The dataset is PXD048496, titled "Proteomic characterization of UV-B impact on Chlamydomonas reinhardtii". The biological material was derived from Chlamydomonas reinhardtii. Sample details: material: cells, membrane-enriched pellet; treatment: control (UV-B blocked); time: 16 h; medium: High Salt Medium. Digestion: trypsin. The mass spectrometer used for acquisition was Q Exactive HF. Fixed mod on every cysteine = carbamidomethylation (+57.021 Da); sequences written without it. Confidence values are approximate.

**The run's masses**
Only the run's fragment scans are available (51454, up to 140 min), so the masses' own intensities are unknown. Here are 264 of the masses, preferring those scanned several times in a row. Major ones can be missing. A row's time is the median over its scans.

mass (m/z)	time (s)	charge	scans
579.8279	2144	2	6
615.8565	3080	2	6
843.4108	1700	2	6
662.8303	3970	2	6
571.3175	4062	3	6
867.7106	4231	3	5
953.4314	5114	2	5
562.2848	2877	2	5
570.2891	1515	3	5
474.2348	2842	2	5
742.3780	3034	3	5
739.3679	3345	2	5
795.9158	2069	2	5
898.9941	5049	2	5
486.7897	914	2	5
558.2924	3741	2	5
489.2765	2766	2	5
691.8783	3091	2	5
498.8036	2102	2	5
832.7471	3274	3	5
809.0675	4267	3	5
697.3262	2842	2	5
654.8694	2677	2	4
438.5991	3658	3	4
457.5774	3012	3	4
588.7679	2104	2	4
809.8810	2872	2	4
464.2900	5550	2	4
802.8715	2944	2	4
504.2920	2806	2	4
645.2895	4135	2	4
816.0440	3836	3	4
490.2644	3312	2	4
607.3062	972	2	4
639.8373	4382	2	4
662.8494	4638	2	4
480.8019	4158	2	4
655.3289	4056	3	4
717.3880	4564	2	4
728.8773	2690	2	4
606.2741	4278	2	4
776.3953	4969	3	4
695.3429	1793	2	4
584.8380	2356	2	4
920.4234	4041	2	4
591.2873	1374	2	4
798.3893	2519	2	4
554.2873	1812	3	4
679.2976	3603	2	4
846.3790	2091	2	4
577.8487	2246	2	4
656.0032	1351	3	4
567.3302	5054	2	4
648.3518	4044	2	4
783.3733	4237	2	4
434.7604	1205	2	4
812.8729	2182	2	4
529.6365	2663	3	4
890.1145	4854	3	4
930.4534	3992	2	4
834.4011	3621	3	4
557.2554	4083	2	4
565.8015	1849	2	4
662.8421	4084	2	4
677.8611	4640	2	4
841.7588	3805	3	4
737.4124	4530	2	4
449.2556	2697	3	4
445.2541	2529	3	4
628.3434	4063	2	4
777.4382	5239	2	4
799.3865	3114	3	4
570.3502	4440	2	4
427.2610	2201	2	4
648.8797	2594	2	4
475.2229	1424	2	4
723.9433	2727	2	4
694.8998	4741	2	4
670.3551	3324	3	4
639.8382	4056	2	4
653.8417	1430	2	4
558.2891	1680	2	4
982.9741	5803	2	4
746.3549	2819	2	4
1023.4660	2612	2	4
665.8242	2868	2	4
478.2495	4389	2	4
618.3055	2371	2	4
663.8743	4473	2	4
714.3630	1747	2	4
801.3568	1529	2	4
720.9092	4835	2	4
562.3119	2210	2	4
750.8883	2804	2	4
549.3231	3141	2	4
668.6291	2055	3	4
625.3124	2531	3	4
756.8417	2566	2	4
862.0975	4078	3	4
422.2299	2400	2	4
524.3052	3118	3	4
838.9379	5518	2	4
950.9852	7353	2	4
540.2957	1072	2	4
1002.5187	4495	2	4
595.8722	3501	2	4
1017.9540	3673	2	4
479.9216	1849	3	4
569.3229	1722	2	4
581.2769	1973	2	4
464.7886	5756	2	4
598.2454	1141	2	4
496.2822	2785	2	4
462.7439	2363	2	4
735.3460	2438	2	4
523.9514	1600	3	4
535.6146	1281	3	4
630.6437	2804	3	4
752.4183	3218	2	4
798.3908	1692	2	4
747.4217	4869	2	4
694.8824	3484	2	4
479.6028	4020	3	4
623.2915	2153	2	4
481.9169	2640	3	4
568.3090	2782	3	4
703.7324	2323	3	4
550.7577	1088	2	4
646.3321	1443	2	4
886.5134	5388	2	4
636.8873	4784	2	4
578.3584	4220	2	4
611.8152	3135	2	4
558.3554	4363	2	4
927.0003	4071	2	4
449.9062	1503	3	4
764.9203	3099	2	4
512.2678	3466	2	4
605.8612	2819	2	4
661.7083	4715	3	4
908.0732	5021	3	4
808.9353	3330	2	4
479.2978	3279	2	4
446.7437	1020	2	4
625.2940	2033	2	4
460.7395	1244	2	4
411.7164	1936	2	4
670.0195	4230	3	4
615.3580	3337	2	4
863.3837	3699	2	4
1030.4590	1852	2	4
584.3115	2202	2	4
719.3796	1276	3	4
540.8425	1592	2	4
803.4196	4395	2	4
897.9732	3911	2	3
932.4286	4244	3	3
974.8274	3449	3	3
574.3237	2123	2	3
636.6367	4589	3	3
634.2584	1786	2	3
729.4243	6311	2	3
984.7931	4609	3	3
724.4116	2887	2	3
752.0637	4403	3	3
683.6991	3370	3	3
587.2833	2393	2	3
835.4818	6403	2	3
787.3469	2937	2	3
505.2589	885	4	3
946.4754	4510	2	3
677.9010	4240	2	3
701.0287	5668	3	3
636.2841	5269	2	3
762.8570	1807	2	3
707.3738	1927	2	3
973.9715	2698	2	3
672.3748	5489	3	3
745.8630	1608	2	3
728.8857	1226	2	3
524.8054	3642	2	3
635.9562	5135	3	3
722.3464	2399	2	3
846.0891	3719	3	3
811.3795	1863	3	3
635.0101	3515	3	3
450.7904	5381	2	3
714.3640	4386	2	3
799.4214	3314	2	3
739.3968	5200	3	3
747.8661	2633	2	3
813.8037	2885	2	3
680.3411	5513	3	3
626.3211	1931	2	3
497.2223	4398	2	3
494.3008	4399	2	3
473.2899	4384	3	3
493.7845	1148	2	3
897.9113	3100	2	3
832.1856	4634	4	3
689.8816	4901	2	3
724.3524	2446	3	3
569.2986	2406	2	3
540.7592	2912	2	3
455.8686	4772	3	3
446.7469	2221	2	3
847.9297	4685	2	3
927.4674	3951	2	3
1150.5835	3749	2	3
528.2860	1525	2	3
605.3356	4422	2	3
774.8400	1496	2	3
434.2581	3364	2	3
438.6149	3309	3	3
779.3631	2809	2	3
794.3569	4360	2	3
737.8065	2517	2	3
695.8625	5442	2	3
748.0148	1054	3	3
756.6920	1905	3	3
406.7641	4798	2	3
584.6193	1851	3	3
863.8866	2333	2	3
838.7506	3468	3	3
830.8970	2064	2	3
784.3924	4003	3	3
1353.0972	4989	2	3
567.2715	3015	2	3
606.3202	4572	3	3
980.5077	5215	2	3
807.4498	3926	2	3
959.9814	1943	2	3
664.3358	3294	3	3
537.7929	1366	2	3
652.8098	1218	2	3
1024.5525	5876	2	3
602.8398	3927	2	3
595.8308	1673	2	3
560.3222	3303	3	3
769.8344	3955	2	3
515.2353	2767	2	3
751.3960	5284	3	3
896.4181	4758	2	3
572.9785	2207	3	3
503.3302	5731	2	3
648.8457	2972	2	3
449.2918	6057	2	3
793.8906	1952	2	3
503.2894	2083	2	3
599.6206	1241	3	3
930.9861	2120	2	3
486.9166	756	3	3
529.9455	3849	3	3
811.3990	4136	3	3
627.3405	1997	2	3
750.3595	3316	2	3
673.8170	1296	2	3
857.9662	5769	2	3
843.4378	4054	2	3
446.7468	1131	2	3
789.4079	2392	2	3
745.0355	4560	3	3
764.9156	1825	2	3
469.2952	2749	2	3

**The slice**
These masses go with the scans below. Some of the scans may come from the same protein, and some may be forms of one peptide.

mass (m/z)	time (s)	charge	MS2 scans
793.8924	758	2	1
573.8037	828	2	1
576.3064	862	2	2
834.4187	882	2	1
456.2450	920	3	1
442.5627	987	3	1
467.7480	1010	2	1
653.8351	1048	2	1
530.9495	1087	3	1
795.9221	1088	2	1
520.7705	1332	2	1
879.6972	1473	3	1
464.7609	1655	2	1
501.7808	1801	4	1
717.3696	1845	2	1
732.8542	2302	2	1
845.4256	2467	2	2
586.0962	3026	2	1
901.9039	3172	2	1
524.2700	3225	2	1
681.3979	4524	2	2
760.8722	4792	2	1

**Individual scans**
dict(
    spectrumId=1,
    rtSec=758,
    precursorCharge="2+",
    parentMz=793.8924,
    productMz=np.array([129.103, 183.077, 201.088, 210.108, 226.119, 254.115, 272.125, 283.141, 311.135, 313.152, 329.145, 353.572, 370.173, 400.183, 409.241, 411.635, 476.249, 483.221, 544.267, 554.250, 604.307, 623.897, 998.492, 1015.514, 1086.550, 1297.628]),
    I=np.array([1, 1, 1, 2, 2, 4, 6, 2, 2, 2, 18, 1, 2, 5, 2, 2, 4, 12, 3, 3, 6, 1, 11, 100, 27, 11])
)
Putative peptide: (ac)-ASAGATAPTNVQNSQK
Certainty: secure
Other candidates: n/a
Peak identities:
129.103,y1-H2O
183.077,b2-H2O
201.088,b2
254.115,b3-H2O
272.125,b3
311.135,b4-H2O
313.152,internal PTN
329.145,b4
400.183,b5
476.249,y4
483.221,b6-H2O
554.250,b7-H2O
604.307,y5
998.492,y9-NH3
1015.514,y9
1086.550,y10

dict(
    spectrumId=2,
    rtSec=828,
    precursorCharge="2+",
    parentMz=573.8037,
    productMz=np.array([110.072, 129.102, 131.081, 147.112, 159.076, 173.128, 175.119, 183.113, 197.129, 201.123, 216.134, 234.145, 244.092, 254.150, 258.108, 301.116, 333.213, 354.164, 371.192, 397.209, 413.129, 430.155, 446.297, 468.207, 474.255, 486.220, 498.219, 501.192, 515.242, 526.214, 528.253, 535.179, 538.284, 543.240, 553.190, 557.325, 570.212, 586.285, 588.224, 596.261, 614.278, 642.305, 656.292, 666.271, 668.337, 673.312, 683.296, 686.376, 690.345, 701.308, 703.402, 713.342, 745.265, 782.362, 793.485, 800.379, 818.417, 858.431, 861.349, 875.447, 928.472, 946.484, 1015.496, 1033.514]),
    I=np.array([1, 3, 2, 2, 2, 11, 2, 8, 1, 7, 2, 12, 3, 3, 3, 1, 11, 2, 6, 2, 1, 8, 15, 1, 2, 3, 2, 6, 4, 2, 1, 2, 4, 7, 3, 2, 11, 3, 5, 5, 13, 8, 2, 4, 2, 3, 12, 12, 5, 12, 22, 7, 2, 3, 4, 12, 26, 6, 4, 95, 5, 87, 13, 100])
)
Putative peptide: LSAGDQELVSK
Certainty: secure
Other candidates: n/a
Peak identities:
129.102,y1-H2O
131.081,internal SA-CO
147.112,y1
159.076,internal SA
173.128,a2
183.113,b2-H2O
201.123,b2
216.134,y2-H2O
234.145,y2
244.092,internal DQ
254.150,b3-H2O
258.108,internal QE
301.116,internal GDQ
333.213,y3
371.192,internal QEL
430.155,internal GDQE
446.297,y4
486.220,internal DQEL
557.325,y5-H2O
673.312,a7
683.296,b7-H2O
686.376,y6-NH3
701.308,b7
703.402,y6
818.417,y7
875.447,y8
928.472,y9-H2O
946.484,y9
1015.496,y10-H2O
1033.514,y10

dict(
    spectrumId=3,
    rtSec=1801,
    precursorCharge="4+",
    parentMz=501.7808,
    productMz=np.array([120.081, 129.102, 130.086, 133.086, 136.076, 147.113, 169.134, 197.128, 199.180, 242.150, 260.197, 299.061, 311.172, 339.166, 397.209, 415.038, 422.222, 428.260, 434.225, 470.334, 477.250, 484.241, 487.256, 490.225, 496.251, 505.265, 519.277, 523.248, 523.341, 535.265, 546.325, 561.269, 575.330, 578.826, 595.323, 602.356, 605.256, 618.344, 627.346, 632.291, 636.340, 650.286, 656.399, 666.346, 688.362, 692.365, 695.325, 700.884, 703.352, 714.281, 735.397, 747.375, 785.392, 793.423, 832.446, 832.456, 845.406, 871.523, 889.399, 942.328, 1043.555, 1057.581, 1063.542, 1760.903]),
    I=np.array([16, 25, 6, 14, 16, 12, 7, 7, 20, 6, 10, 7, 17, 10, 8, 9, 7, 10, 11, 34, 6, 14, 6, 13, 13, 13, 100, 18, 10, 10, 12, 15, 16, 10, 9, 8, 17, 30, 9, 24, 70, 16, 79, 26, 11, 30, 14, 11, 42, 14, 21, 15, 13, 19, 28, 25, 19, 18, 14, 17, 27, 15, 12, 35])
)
Putative peptide: LLQSYKDLGDSKGEPLLK
Certainty: probable
Other candidates: n/a
Peak identities:
129.102,y1-H2O
130.086,y1-NH3
136.076,Y immonium
147.113,y1
199.180,a2
260.197,y2
397.209,internal GEPL
470.334,y4
578.826,y11²⁺
627.346,y12-H2O²⁺
636.340,y12²⁺
656.399,y6
666.346,b12-NH3²⁺
871.523,y8
1043.555,y10
1760.903,y16-NH3

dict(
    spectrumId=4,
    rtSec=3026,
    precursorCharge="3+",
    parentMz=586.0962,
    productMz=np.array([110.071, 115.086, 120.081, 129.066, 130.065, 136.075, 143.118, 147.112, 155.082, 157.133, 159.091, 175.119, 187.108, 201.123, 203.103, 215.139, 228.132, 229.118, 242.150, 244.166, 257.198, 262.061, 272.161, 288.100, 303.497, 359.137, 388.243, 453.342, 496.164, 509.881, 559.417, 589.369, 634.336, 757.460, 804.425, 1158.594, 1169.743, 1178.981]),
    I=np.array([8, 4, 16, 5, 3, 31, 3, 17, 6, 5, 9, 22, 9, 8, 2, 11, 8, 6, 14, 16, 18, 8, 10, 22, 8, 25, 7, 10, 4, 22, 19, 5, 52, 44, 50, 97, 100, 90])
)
Putative peptide: unassigned

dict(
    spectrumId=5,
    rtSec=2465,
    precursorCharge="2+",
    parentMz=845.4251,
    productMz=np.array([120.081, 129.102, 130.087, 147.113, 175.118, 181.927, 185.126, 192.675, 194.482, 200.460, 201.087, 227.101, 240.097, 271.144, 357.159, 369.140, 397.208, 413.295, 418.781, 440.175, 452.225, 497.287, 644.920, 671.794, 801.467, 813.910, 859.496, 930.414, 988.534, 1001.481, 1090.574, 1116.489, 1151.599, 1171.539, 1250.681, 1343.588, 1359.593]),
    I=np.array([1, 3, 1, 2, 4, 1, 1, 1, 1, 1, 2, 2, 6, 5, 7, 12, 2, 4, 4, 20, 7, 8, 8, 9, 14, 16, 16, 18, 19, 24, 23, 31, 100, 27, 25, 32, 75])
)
Putative peptide: (pyro)-QQEAVYEATRAELAK
Certainty: secure
Other candidates: n/a
Peak identities:
129.102,y1-H2O
130.087,y1-NH3
147.113,y1
185.126,internal LA
201.087,internal EA
240.097,b2
369.140,b3
440.175,b4
671.794,b12-NH3²⁺
859.496,y8
988.534,y9
1151.599,y10
1250.681,y11
1359.593,b12

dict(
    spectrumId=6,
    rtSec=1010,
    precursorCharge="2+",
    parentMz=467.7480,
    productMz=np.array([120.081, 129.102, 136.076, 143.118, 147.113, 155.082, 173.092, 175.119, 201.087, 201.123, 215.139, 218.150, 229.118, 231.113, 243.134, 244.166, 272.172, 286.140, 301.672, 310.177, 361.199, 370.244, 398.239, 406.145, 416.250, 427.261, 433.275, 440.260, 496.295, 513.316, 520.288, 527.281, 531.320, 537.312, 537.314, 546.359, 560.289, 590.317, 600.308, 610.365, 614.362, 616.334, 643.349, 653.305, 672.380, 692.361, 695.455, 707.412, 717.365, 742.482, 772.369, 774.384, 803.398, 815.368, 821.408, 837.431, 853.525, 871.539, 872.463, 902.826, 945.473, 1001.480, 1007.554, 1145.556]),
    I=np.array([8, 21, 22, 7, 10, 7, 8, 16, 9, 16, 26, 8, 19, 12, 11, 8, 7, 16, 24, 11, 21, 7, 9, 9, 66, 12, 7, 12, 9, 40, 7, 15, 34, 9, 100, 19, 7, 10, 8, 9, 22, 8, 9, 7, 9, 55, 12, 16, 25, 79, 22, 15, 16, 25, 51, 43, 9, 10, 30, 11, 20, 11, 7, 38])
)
Putative peptide: IEFEPTAK
Certainty: secure
Other candidates: n/a
Peak identities:
120.081,F immonium
129.102,y1-H2O
147.113,y1
201.123,y2-NH3
215.139,a2
218.150,y2
243.134,b2
398.239,y4-H2O
416.250,y4
527.281,y5-H2O
692.361,y6
803.398,y7-H2O
821.408,y7

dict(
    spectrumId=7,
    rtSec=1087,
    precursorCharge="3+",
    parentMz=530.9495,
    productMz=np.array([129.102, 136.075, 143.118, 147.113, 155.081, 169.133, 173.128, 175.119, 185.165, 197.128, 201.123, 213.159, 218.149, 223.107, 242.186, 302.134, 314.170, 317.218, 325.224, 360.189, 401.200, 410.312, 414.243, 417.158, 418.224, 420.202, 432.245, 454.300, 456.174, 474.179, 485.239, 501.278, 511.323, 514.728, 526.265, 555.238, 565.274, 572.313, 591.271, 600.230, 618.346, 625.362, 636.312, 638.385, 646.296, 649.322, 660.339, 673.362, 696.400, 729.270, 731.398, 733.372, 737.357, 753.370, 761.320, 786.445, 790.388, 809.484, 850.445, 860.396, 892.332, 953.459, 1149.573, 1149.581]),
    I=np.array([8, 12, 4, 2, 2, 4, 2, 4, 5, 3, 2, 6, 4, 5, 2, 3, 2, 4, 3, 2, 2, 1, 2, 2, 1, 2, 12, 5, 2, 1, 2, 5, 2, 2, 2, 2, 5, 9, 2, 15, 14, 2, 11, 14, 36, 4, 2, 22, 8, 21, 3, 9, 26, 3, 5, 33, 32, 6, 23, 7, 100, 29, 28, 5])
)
Putative peptide: AELKPVYGDSVDVAK
Certainty: secure
Other candidates: n/a
Peak identities:
129.102,y1-H2O
136.075,Y immonium
147.113,y1
201.123,y2-NH3
218.149,y2
302.134,internal DSV
314.170,b3
317.218,y3
325.224,internal KPV
360.189,internal PVY
401.200,internal SVDV
417.158,internal DSVD
432.245,y4
618.346,y6
638.385,b6
733.372,y7
790.388,y8
953.459,y9
1149.581,y11

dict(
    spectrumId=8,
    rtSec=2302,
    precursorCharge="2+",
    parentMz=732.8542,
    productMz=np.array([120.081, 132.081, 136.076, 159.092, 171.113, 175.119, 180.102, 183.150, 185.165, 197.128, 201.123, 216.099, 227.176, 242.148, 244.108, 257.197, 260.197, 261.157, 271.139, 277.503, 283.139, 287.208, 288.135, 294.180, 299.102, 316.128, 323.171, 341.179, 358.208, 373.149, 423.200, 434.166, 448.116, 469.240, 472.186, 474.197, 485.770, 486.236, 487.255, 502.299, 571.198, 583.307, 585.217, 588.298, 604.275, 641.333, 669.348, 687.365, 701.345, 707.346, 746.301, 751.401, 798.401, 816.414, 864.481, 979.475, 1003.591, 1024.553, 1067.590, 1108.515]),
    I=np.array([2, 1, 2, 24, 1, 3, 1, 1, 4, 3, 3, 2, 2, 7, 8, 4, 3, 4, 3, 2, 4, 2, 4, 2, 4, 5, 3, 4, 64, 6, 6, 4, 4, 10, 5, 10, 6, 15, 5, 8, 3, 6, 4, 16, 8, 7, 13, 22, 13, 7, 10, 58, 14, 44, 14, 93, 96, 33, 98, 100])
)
Putative peptide: LGWEYEVTEPNK
Certainty: secure
Other candidates: n/a
Peak identities:
136.076,Y immonium
159.092,W immonium
171.113,b2
201.123,internal VT
244.108,internal GW
261.157,y2
288.135,internal WE-CO
316.128,internal WE
341.179,y3-NH3
358.208,y3
373.149,internal GWE
469.240,y4-H2O
486.236,b4
487.255,y4
588.298,y5
669.348,y6-H2O
687.365,y6
798.401,y7-H2O
816.414,y7
979.475,y8
1108.515,y9

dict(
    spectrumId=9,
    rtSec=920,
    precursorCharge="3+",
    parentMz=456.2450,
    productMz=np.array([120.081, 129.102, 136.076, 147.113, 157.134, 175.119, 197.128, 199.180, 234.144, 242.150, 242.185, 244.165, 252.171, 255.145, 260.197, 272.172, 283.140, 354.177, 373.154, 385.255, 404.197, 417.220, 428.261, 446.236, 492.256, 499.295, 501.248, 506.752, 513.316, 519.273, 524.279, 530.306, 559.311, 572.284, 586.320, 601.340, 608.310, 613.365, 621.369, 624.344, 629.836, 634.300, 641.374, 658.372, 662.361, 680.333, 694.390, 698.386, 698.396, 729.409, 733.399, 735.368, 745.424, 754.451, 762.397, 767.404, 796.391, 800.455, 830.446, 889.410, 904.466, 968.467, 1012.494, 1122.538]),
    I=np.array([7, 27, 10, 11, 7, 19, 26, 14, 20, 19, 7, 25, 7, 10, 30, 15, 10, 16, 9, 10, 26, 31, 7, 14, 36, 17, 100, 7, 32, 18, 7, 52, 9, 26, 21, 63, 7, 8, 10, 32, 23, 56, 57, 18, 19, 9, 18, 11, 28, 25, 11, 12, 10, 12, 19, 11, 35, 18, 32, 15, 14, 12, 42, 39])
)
Putative peptide: LLQSYKDLGDSK
Certainty: secure
Other candidates: n/a
Peak identities:
129.102,y1-H2O
136.076,Y immonium
147.113,y1
199.180,a2
234.144,y2
506.752,y9²⁺
519.273,y5
634.300,y6
762.397,y7
830.446,b7-H2O
1012.494,y9
1122.538,y10-H2O

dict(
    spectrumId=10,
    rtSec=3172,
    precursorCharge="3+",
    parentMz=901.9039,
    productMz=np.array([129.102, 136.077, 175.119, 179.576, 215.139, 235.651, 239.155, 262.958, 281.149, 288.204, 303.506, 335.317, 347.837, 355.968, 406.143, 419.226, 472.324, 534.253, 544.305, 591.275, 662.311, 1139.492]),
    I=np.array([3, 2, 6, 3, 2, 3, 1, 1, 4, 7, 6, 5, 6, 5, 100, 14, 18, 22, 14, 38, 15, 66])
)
Putative peptide: none found

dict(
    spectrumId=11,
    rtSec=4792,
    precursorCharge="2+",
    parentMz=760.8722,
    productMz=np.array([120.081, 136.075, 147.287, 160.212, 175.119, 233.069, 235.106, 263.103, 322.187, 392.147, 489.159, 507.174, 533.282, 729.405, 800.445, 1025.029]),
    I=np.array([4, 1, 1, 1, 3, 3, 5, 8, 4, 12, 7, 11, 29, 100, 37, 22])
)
Putative peptide: (fo)-SFEDLTAPVPNFR
Certainty: probable
Other candidates: n/a
Peak identities:
120.081,F immonium
175.119,y1
235.106,a2
263.103,b2
322.187,y2
392.147,b3
489.159,b4-H2O
507.174,b4
533.282,y4
729.405,y6
800.445,y7

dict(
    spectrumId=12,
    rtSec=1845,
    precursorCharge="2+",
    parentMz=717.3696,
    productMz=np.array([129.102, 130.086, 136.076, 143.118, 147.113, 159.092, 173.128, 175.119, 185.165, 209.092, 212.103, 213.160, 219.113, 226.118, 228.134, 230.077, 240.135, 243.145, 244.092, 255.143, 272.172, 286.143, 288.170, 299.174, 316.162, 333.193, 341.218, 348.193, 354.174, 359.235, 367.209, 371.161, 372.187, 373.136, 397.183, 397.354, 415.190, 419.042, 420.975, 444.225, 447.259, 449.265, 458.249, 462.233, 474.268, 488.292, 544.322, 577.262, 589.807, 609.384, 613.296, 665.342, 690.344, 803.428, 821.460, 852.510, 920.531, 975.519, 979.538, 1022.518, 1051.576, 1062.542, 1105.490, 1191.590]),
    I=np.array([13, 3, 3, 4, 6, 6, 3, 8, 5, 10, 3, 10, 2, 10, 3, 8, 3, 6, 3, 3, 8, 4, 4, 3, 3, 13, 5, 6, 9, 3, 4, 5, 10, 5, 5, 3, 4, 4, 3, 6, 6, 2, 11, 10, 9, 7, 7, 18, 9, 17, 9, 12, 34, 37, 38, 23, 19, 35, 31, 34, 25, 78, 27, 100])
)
Putative peptide: NKESTALLDEWK
Certainty: secure
Other candidates: n/a
Peak identities:
129.102,y1-H2O
130.086,y1-NH3
147.113,y1
159.092,W immonium
226.118,b2-NH3
243.145,b2
333.193,y2
354.174,b3-H2O
372.187,b3
444.225,y3-H2O
462.233,y3
577.262,y4
613.296,b6-H2O
690.344,y5
803.428,y6
975.519,y8
1062.542,y9
1191.590,y10

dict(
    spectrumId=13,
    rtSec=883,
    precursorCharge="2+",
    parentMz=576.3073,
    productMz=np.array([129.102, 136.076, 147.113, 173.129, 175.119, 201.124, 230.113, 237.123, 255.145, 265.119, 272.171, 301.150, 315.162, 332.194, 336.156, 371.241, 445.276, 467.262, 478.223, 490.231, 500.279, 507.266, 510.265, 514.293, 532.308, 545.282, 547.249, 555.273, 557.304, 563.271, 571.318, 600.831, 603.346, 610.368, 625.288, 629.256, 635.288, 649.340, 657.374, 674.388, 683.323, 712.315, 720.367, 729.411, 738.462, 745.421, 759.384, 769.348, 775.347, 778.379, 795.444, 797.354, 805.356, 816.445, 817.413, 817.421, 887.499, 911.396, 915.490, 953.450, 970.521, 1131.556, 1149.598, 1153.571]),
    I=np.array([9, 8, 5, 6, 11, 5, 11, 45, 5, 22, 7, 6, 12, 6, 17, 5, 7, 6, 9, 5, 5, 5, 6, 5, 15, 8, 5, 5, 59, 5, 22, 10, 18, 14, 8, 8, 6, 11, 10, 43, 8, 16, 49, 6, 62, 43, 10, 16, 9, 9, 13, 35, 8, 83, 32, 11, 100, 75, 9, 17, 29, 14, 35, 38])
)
Putative peptide: TYAAAAASLQGK
Certainty: secure
Other candidates: n/a
Peak identities:
129.102,y1-H2O
136.076,Y immonium
147.113,y1
230.113,internal AAS
237.123,a2
265.119,b2
301.150,internal AAAS
315.162,y3-NH3
332.194,y3
336.156,b3
445.276,y4
478.223,b5
514.293,y5-H2O
532.308,y5
603.346,y6
674.388,y7
745.421,y8
887.499,y10
Further peaks fit a co-eluting peptide: DGGGDRAPANPYGEVPR/3 at m/z 576.61, with y1 175.119, y2 272.171, y3 371.241, y4 500.279, y5 557.304, y6 720.367, b9 797.354, y7 817.421, b10 911.396

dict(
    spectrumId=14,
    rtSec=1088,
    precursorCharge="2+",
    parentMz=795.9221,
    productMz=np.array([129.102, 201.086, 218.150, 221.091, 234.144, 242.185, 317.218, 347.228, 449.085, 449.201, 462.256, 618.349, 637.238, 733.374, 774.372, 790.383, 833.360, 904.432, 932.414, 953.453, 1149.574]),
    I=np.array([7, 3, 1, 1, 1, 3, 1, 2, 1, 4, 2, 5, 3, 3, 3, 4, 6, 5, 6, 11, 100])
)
The same neutral mass as scan 7, in a different charge state and at about the same time. Shared peaks include scan 7's y2, y3, y6, y7, y8, y9 and y11.
Putative peptide: AELKPVYGDSVDVAK
Certainty: secure
Other candidates: n/a
Peak identities:
129.102,y1-H2O
201.086,b2
218.150,y2
221.091,internal YG
242.185,internal LK
317.218,y3
618.349,y6
733.374,y7
790.383,y8
953.453,y9
1149.574,y11

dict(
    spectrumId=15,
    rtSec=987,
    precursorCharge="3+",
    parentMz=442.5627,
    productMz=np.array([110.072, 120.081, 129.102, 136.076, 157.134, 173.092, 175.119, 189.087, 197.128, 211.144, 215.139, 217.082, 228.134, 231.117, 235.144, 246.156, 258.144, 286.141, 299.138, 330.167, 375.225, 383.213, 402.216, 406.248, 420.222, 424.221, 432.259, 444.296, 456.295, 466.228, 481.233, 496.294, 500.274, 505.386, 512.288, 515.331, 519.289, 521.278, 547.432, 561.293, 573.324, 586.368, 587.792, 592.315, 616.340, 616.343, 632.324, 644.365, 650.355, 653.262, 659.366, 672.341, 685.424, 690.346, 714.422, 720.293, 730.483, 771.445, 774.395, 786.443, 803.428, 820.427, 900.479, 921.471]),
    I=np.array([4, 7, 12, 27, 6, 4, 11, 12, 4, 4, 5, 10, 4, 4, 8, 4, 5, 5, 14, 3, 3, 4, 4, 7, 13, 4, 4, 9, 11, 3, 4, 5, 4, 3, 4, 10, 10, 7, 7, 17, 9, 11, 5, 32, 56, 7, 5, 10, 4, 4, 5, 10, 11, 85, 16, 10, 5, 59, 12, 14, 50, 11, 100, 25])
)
Putative peptide: YYVPIEEKER
Certainty: secure
Other candidates: n/a
Peak identities:
136.076,Y immonium
175.119,y1
299.138,a2
402.216,y6²⁺
432.259,y3
500.274,y8²⁺
561.293,y4
672.341,y5-H2O
690.346,y5
803.428,y6
900.479,y7
Further peaks fit a co-eluting peptide: SEIATEVADMKK/3 at m/z 441.23, with b2 217.082, b3 330.167, y3 406.248, y4 521.278, y5 592.315, y7 820.427, y8 921.471

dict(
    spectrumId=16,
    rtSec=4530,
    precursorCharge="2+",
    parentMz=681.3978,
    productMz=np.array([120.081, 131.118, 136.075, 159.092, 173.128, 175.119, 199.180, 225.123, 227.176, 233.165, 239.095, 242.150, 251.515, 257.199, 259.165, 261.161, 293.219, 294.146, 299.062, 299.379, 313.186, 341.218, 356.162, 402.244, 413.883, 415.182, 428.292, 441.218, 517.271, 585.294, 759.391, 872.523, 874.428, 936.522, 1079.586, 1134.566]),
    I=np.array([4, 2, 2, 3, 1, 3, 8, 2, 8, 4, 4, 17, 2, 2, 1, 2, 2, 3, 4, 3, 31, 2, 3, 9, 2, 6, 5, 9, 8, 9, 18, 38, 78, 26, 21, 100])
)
Putative peptide: IQALPTIALFM(ox)K
Certainty: probable
Other candidates: n/a
Peak identities:
120.081,F immonium
225.123,b2-NH3
242.150,b2
294.146,y2
313.186,b3
441.218,y3
872.523,y8-CH4SO
936.522,y8

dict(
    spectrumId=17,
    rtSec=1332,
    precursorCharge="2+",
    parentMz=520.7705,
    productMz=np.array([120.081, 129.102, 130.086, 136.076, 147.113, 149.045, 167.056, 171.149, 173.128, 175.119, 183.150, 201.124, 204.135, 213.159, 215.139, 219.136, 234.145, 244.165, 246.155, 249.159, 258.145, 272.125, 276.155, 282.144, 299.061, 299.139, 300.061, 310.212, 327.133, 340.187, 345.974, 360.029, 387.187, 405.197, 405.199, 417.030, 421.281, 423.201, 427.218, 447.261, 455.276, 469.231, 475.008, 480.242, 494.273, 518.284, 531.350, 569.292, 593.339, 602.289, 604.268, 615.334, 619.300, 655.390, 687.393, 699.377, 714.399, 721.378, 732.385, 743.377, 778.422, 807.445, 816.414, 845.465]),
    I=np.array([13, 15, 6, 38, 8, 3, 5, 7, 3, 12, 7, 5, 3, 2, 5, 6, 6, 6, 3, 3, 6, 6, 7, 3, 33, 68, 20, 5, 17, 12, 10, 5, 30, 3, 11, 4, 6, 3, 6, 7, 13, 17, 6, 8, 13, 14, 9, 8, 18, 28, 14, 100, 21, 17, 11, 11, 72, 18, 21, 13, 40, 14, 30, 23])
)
Against scan 15, this peptide measures about 285.14 Da lighter. Moved by the same mass: scan 15's y4 to 276.155 (y2 here), y5 to 405.197 (y3 here), y6 to 518.284 (y4 here), y7 to 615.334 (y5 here).
Putative peptide: YYVPIEEK
Certainty: secure
Other candidates: n/a
Peak identities:
129.102,y1-H2O
130.086,y1-NH3
136.076,Y immonium
147.113,y1
258.145,y2-H2O
276.155,y2
299.139,a2
310.212,internal VPI
327.133,b2
340.187,internal PIE
387.187,y3-H2O
405.197,y3
469.231,internal PIEE
518.284,y4
615.334,y5
714.399,y6

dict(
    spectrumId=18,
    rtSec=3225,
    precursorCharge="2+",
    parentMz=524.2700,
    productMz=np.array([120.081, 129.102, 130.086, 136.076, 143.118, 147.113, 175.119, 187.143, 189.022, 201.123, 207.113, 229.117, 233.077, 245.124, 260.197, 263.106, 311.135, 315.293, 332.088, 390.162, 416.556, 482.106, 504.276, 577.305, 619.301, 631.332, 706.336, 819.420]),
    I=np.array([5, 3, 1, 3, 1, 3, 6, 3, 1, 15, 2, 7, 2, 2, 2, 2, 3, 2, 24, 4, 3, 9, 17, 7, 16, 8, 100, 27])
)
Putative peptide: DLISDLESR
Certainty: secure
Other candidates: n/a
Peak identities:
175.119,y1
201.123,a2
229.117,b2
245.124,y2-NH3
504.276,y4
619.301,y5
706.336,y6
819.420,y7

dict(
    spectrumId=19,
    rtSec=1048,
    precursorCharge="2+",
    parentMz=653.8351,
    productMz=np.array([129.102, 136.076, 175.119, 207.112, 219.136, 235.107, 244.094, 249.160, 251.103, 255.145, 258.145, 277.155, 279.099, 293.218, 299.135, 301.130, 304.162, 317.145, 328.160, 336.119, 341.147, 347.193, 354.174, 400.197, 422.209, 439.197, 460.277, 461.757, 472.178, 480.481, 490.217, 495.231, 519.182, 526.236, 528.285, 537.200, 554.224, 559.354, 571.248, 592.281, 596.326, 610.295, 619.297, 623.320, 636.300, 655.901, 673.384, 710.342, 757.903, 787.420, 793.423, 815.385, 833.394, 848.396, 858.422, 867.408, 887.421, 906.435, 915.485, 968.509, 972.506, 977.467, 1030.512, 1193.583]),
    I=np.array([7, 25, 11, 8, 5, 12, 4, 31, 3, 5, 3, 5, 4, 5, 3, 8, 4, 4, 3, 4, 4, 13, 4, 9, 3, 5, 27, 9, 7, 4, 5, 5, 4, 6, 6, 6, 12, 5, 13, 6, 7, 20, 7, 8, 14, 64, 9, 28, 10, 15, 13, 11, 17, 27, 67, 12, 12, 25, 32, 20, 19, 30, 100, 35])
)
Putative peptide: LYDGANNVIAEK
Certainty: secure
Other candidates: n/a
Peak identities:
129.102,y1-H2O
136.076,Y immonium
244.094,internal DGA
249.160,a2
258.145,y2-H2O
277.155,b2
328.160,internal NNV
336.119,internal YDG
347.193,y3
460.277,y4
559.354,y5
673.384,y6
787.420,y7
915.485,y9
1030.512,y10
1193.583,y11

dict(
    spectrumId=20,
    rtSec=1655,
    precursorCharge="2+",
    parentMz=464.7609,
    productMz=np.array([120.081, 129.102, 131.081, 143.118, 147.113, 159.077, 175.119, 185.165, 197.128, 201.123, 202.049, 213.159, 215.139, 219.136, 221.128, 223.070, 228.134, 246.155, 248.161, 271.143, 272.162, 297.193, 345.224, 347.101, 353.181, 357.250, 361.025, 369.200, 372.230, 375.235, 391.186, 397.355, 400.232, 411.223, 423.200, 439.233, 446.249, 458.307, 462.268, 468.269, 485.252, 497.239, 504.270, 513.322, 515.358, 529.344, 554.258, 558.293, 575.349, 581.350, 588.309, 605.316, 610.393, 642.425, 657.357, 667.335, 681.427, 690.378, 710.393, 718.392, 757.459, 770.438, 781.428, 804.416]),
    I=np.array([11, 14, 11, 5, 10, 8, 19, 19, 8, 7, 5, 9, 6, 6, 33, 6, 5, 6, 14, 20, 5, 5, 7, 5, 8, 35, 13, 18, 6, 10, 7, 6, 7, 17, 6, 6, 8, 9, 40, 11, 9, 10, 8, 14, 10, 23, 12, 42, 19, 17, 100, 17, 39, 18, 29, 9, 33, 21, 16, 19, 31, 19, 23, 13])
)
Putative peptide: SALVFYTK
Certainty: secure
Other candidates: n/a
Peak identities:
120.081,F immonium
129.102,y1-H2O
131.081,a2
147.113,y1
159.077,b2
248.161,y2
272.162,b3
411.223,y3
558.293,y4
657.357,y5
770.438,y6

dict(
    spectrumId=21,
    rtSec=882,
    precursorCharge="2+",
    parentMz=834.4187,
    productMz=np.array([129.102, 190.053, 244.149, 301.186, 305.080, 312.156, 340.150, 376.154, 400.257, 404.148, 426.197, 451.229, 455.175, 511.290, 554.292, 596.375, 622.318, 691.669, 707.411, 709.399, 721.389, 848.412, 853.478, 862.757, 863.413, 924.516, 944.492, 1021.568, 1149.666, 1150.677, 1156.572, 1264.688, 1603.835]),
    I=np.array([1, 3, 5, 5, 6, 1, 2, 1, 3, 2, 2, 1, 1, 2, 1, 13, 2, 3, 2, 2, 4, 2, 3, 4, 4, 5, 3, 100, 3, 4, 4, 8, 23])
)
Putative peptide: (ac)-M(ox)DVDKPAEQPVVGPK
Certainty: secure
Other candidates: n/a
Peak identities:
129.102,y1-H2O
190.053,b1
301.186,y3
305.080,b2
340.150,b3-CH4SO
376.154,a3
400.257,y4
404.148,b3
426.197,internal PAEQ
455.175,b4-CH4SO
511.290,y10²⁺
596.375,y6
622.318,internal PAEQPV
707.411,y7-NH3
853.478,y8
924.516,y9
1021.568,y10
1149.666,y11
1150.677,y11 isotope
1264.688,y12

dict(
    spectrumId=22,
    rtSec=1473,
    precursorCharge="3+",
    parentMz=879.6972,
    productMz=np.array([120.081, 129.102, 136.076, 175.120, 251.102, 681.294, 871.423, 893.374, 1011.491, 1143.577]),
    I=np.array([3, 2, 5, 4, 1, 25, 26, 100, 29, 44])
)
Putative peptide: TGSSQCTPCAAGFYANAPDSATSCR
Certainty: uncertain
Other candidates: n/a
Peak identities:
120.081,F immonium
136.076,Y immonium
175.120,y1
681.294,y6
893.374,y8

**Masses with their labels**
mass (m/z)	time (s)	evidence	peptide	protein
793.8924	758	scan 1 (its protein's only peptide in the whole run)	(ac)-ASAGATAPTNVQNSQK	Uncharacterized protein (A8IS88) (rests on one peptide)
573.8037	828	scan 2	LSAGDQELVSK	Asa1
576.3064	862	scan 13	TYAAAAASLQGK	Tyrosine-protein kinase ephrin type A/B receptor-like domain-containing protein (A8J9H7)
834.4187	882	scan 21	(ac)-M(ox)DVDKPAEQPVVGPK	Suppressor of forked domain-containing protein (A0A2K3CUA0)
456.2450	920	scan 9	LLQSYKDLGDSK	Asa1
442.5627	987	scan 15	YYVPIEEKER	AP complex subunit sigma (A8I7J8)
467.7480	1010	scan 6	IEFEPTAK	NADH dehydrogenase [ubiquinone] iron-sulfur protein 4, mitochondrial (Q6UP29)
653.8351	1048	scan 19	LYDGANNVIAEK	Tyrosine-protein kinase ephrin type A/B receptor-like domain-containing protein (A8J9H7)
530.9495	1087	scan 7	AELKPVYGDSVDVAK	Asa1
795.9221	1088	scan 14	AELKPVYGDSVDVAK	Asa1
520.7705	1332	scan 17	YYVPIEEK	AP complex subunit sigma (A8I7J8)
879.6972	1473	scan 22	TGSSQCTPCAAGFYANAPDSATSCR (uncertain)	Tyrosine-protein kinase ephrin type A/B receptor-like domain-containing protein (A8J9H7), if the peptide is right
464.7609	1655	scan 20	SALVFYTK	NADH dehydrogenase [ubiquinone] iron-sulfur protein 4, mitochondrial (Q6UP29)
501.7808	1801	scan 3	LLQSYKDLGDSKGEPLLK	Asa1
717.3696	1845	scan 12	NKESTALLDEWK	Asa1
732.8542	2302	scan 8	LGWEYEVTEPNK	NADH dehydrogenase [ubiquinone] iron-sulfur protein 4, mitochondrial (Q6UP29)
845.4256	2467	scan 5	(pyro)-QQEAVYEATRAELAK	Suppressor of forked domain-containing protein (A0A2K3CUA0)
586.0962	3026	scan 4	no label	-
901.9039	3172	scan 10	no label	-
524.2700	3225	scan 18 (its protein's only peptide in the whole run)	DLISDLESR	Tyrosine specific protein phosphatases domain-containing protein (A8J277) (rests on one peptide)
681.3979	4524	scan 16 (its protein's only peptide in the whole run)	IQALPTIALFM(ox)K	TRXy (rests on one peptide)
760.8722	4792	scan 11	(fo)-SFEDLTAPVPNFR	Asa1

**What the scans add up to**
- Scans 2, 3, 7, 9, 11, 12 and 14: 6 peptides of ATP syntase-associated protein ASA1 (Asa1, Q85KI7). These scans cover residues 41-52, 64-81, 87-99, 186-196 and 369-383 of its 576 residues.
- Scans 5 and 21: 2 peptides of Suppressor of forked domain-containing protein (CHLRE_16g670300v5, A0A2K3CUA0). These scans cover residues 1-15 and 334-348 of its 801 residues.
- Scans 6, 8 and 20: 3 peptides of NADH dehydrogenase [ubiquinone] iron-sulfur protein 4, mitochondrial (Q6UP29). These scans cover residues 94-101, 122-129 and 139-150 of its 187 residues.
- Scans 13 and 19: 2 peptides of Tyrosine-protein kinase ephrin type A/B receptor-like domain-containing protein (CHLRE_16g650600v5, A8J9H7). These scans cover residues 363-374 and 580-591 of its 1987 residues. Scan 22 may belong here too.
- Scans 15 and 17: 2 peptides of AP complex subunit sigma (CHLRE_07g324600v5, A8I7J8). These scans cover residues 19-28 of its 143 residues.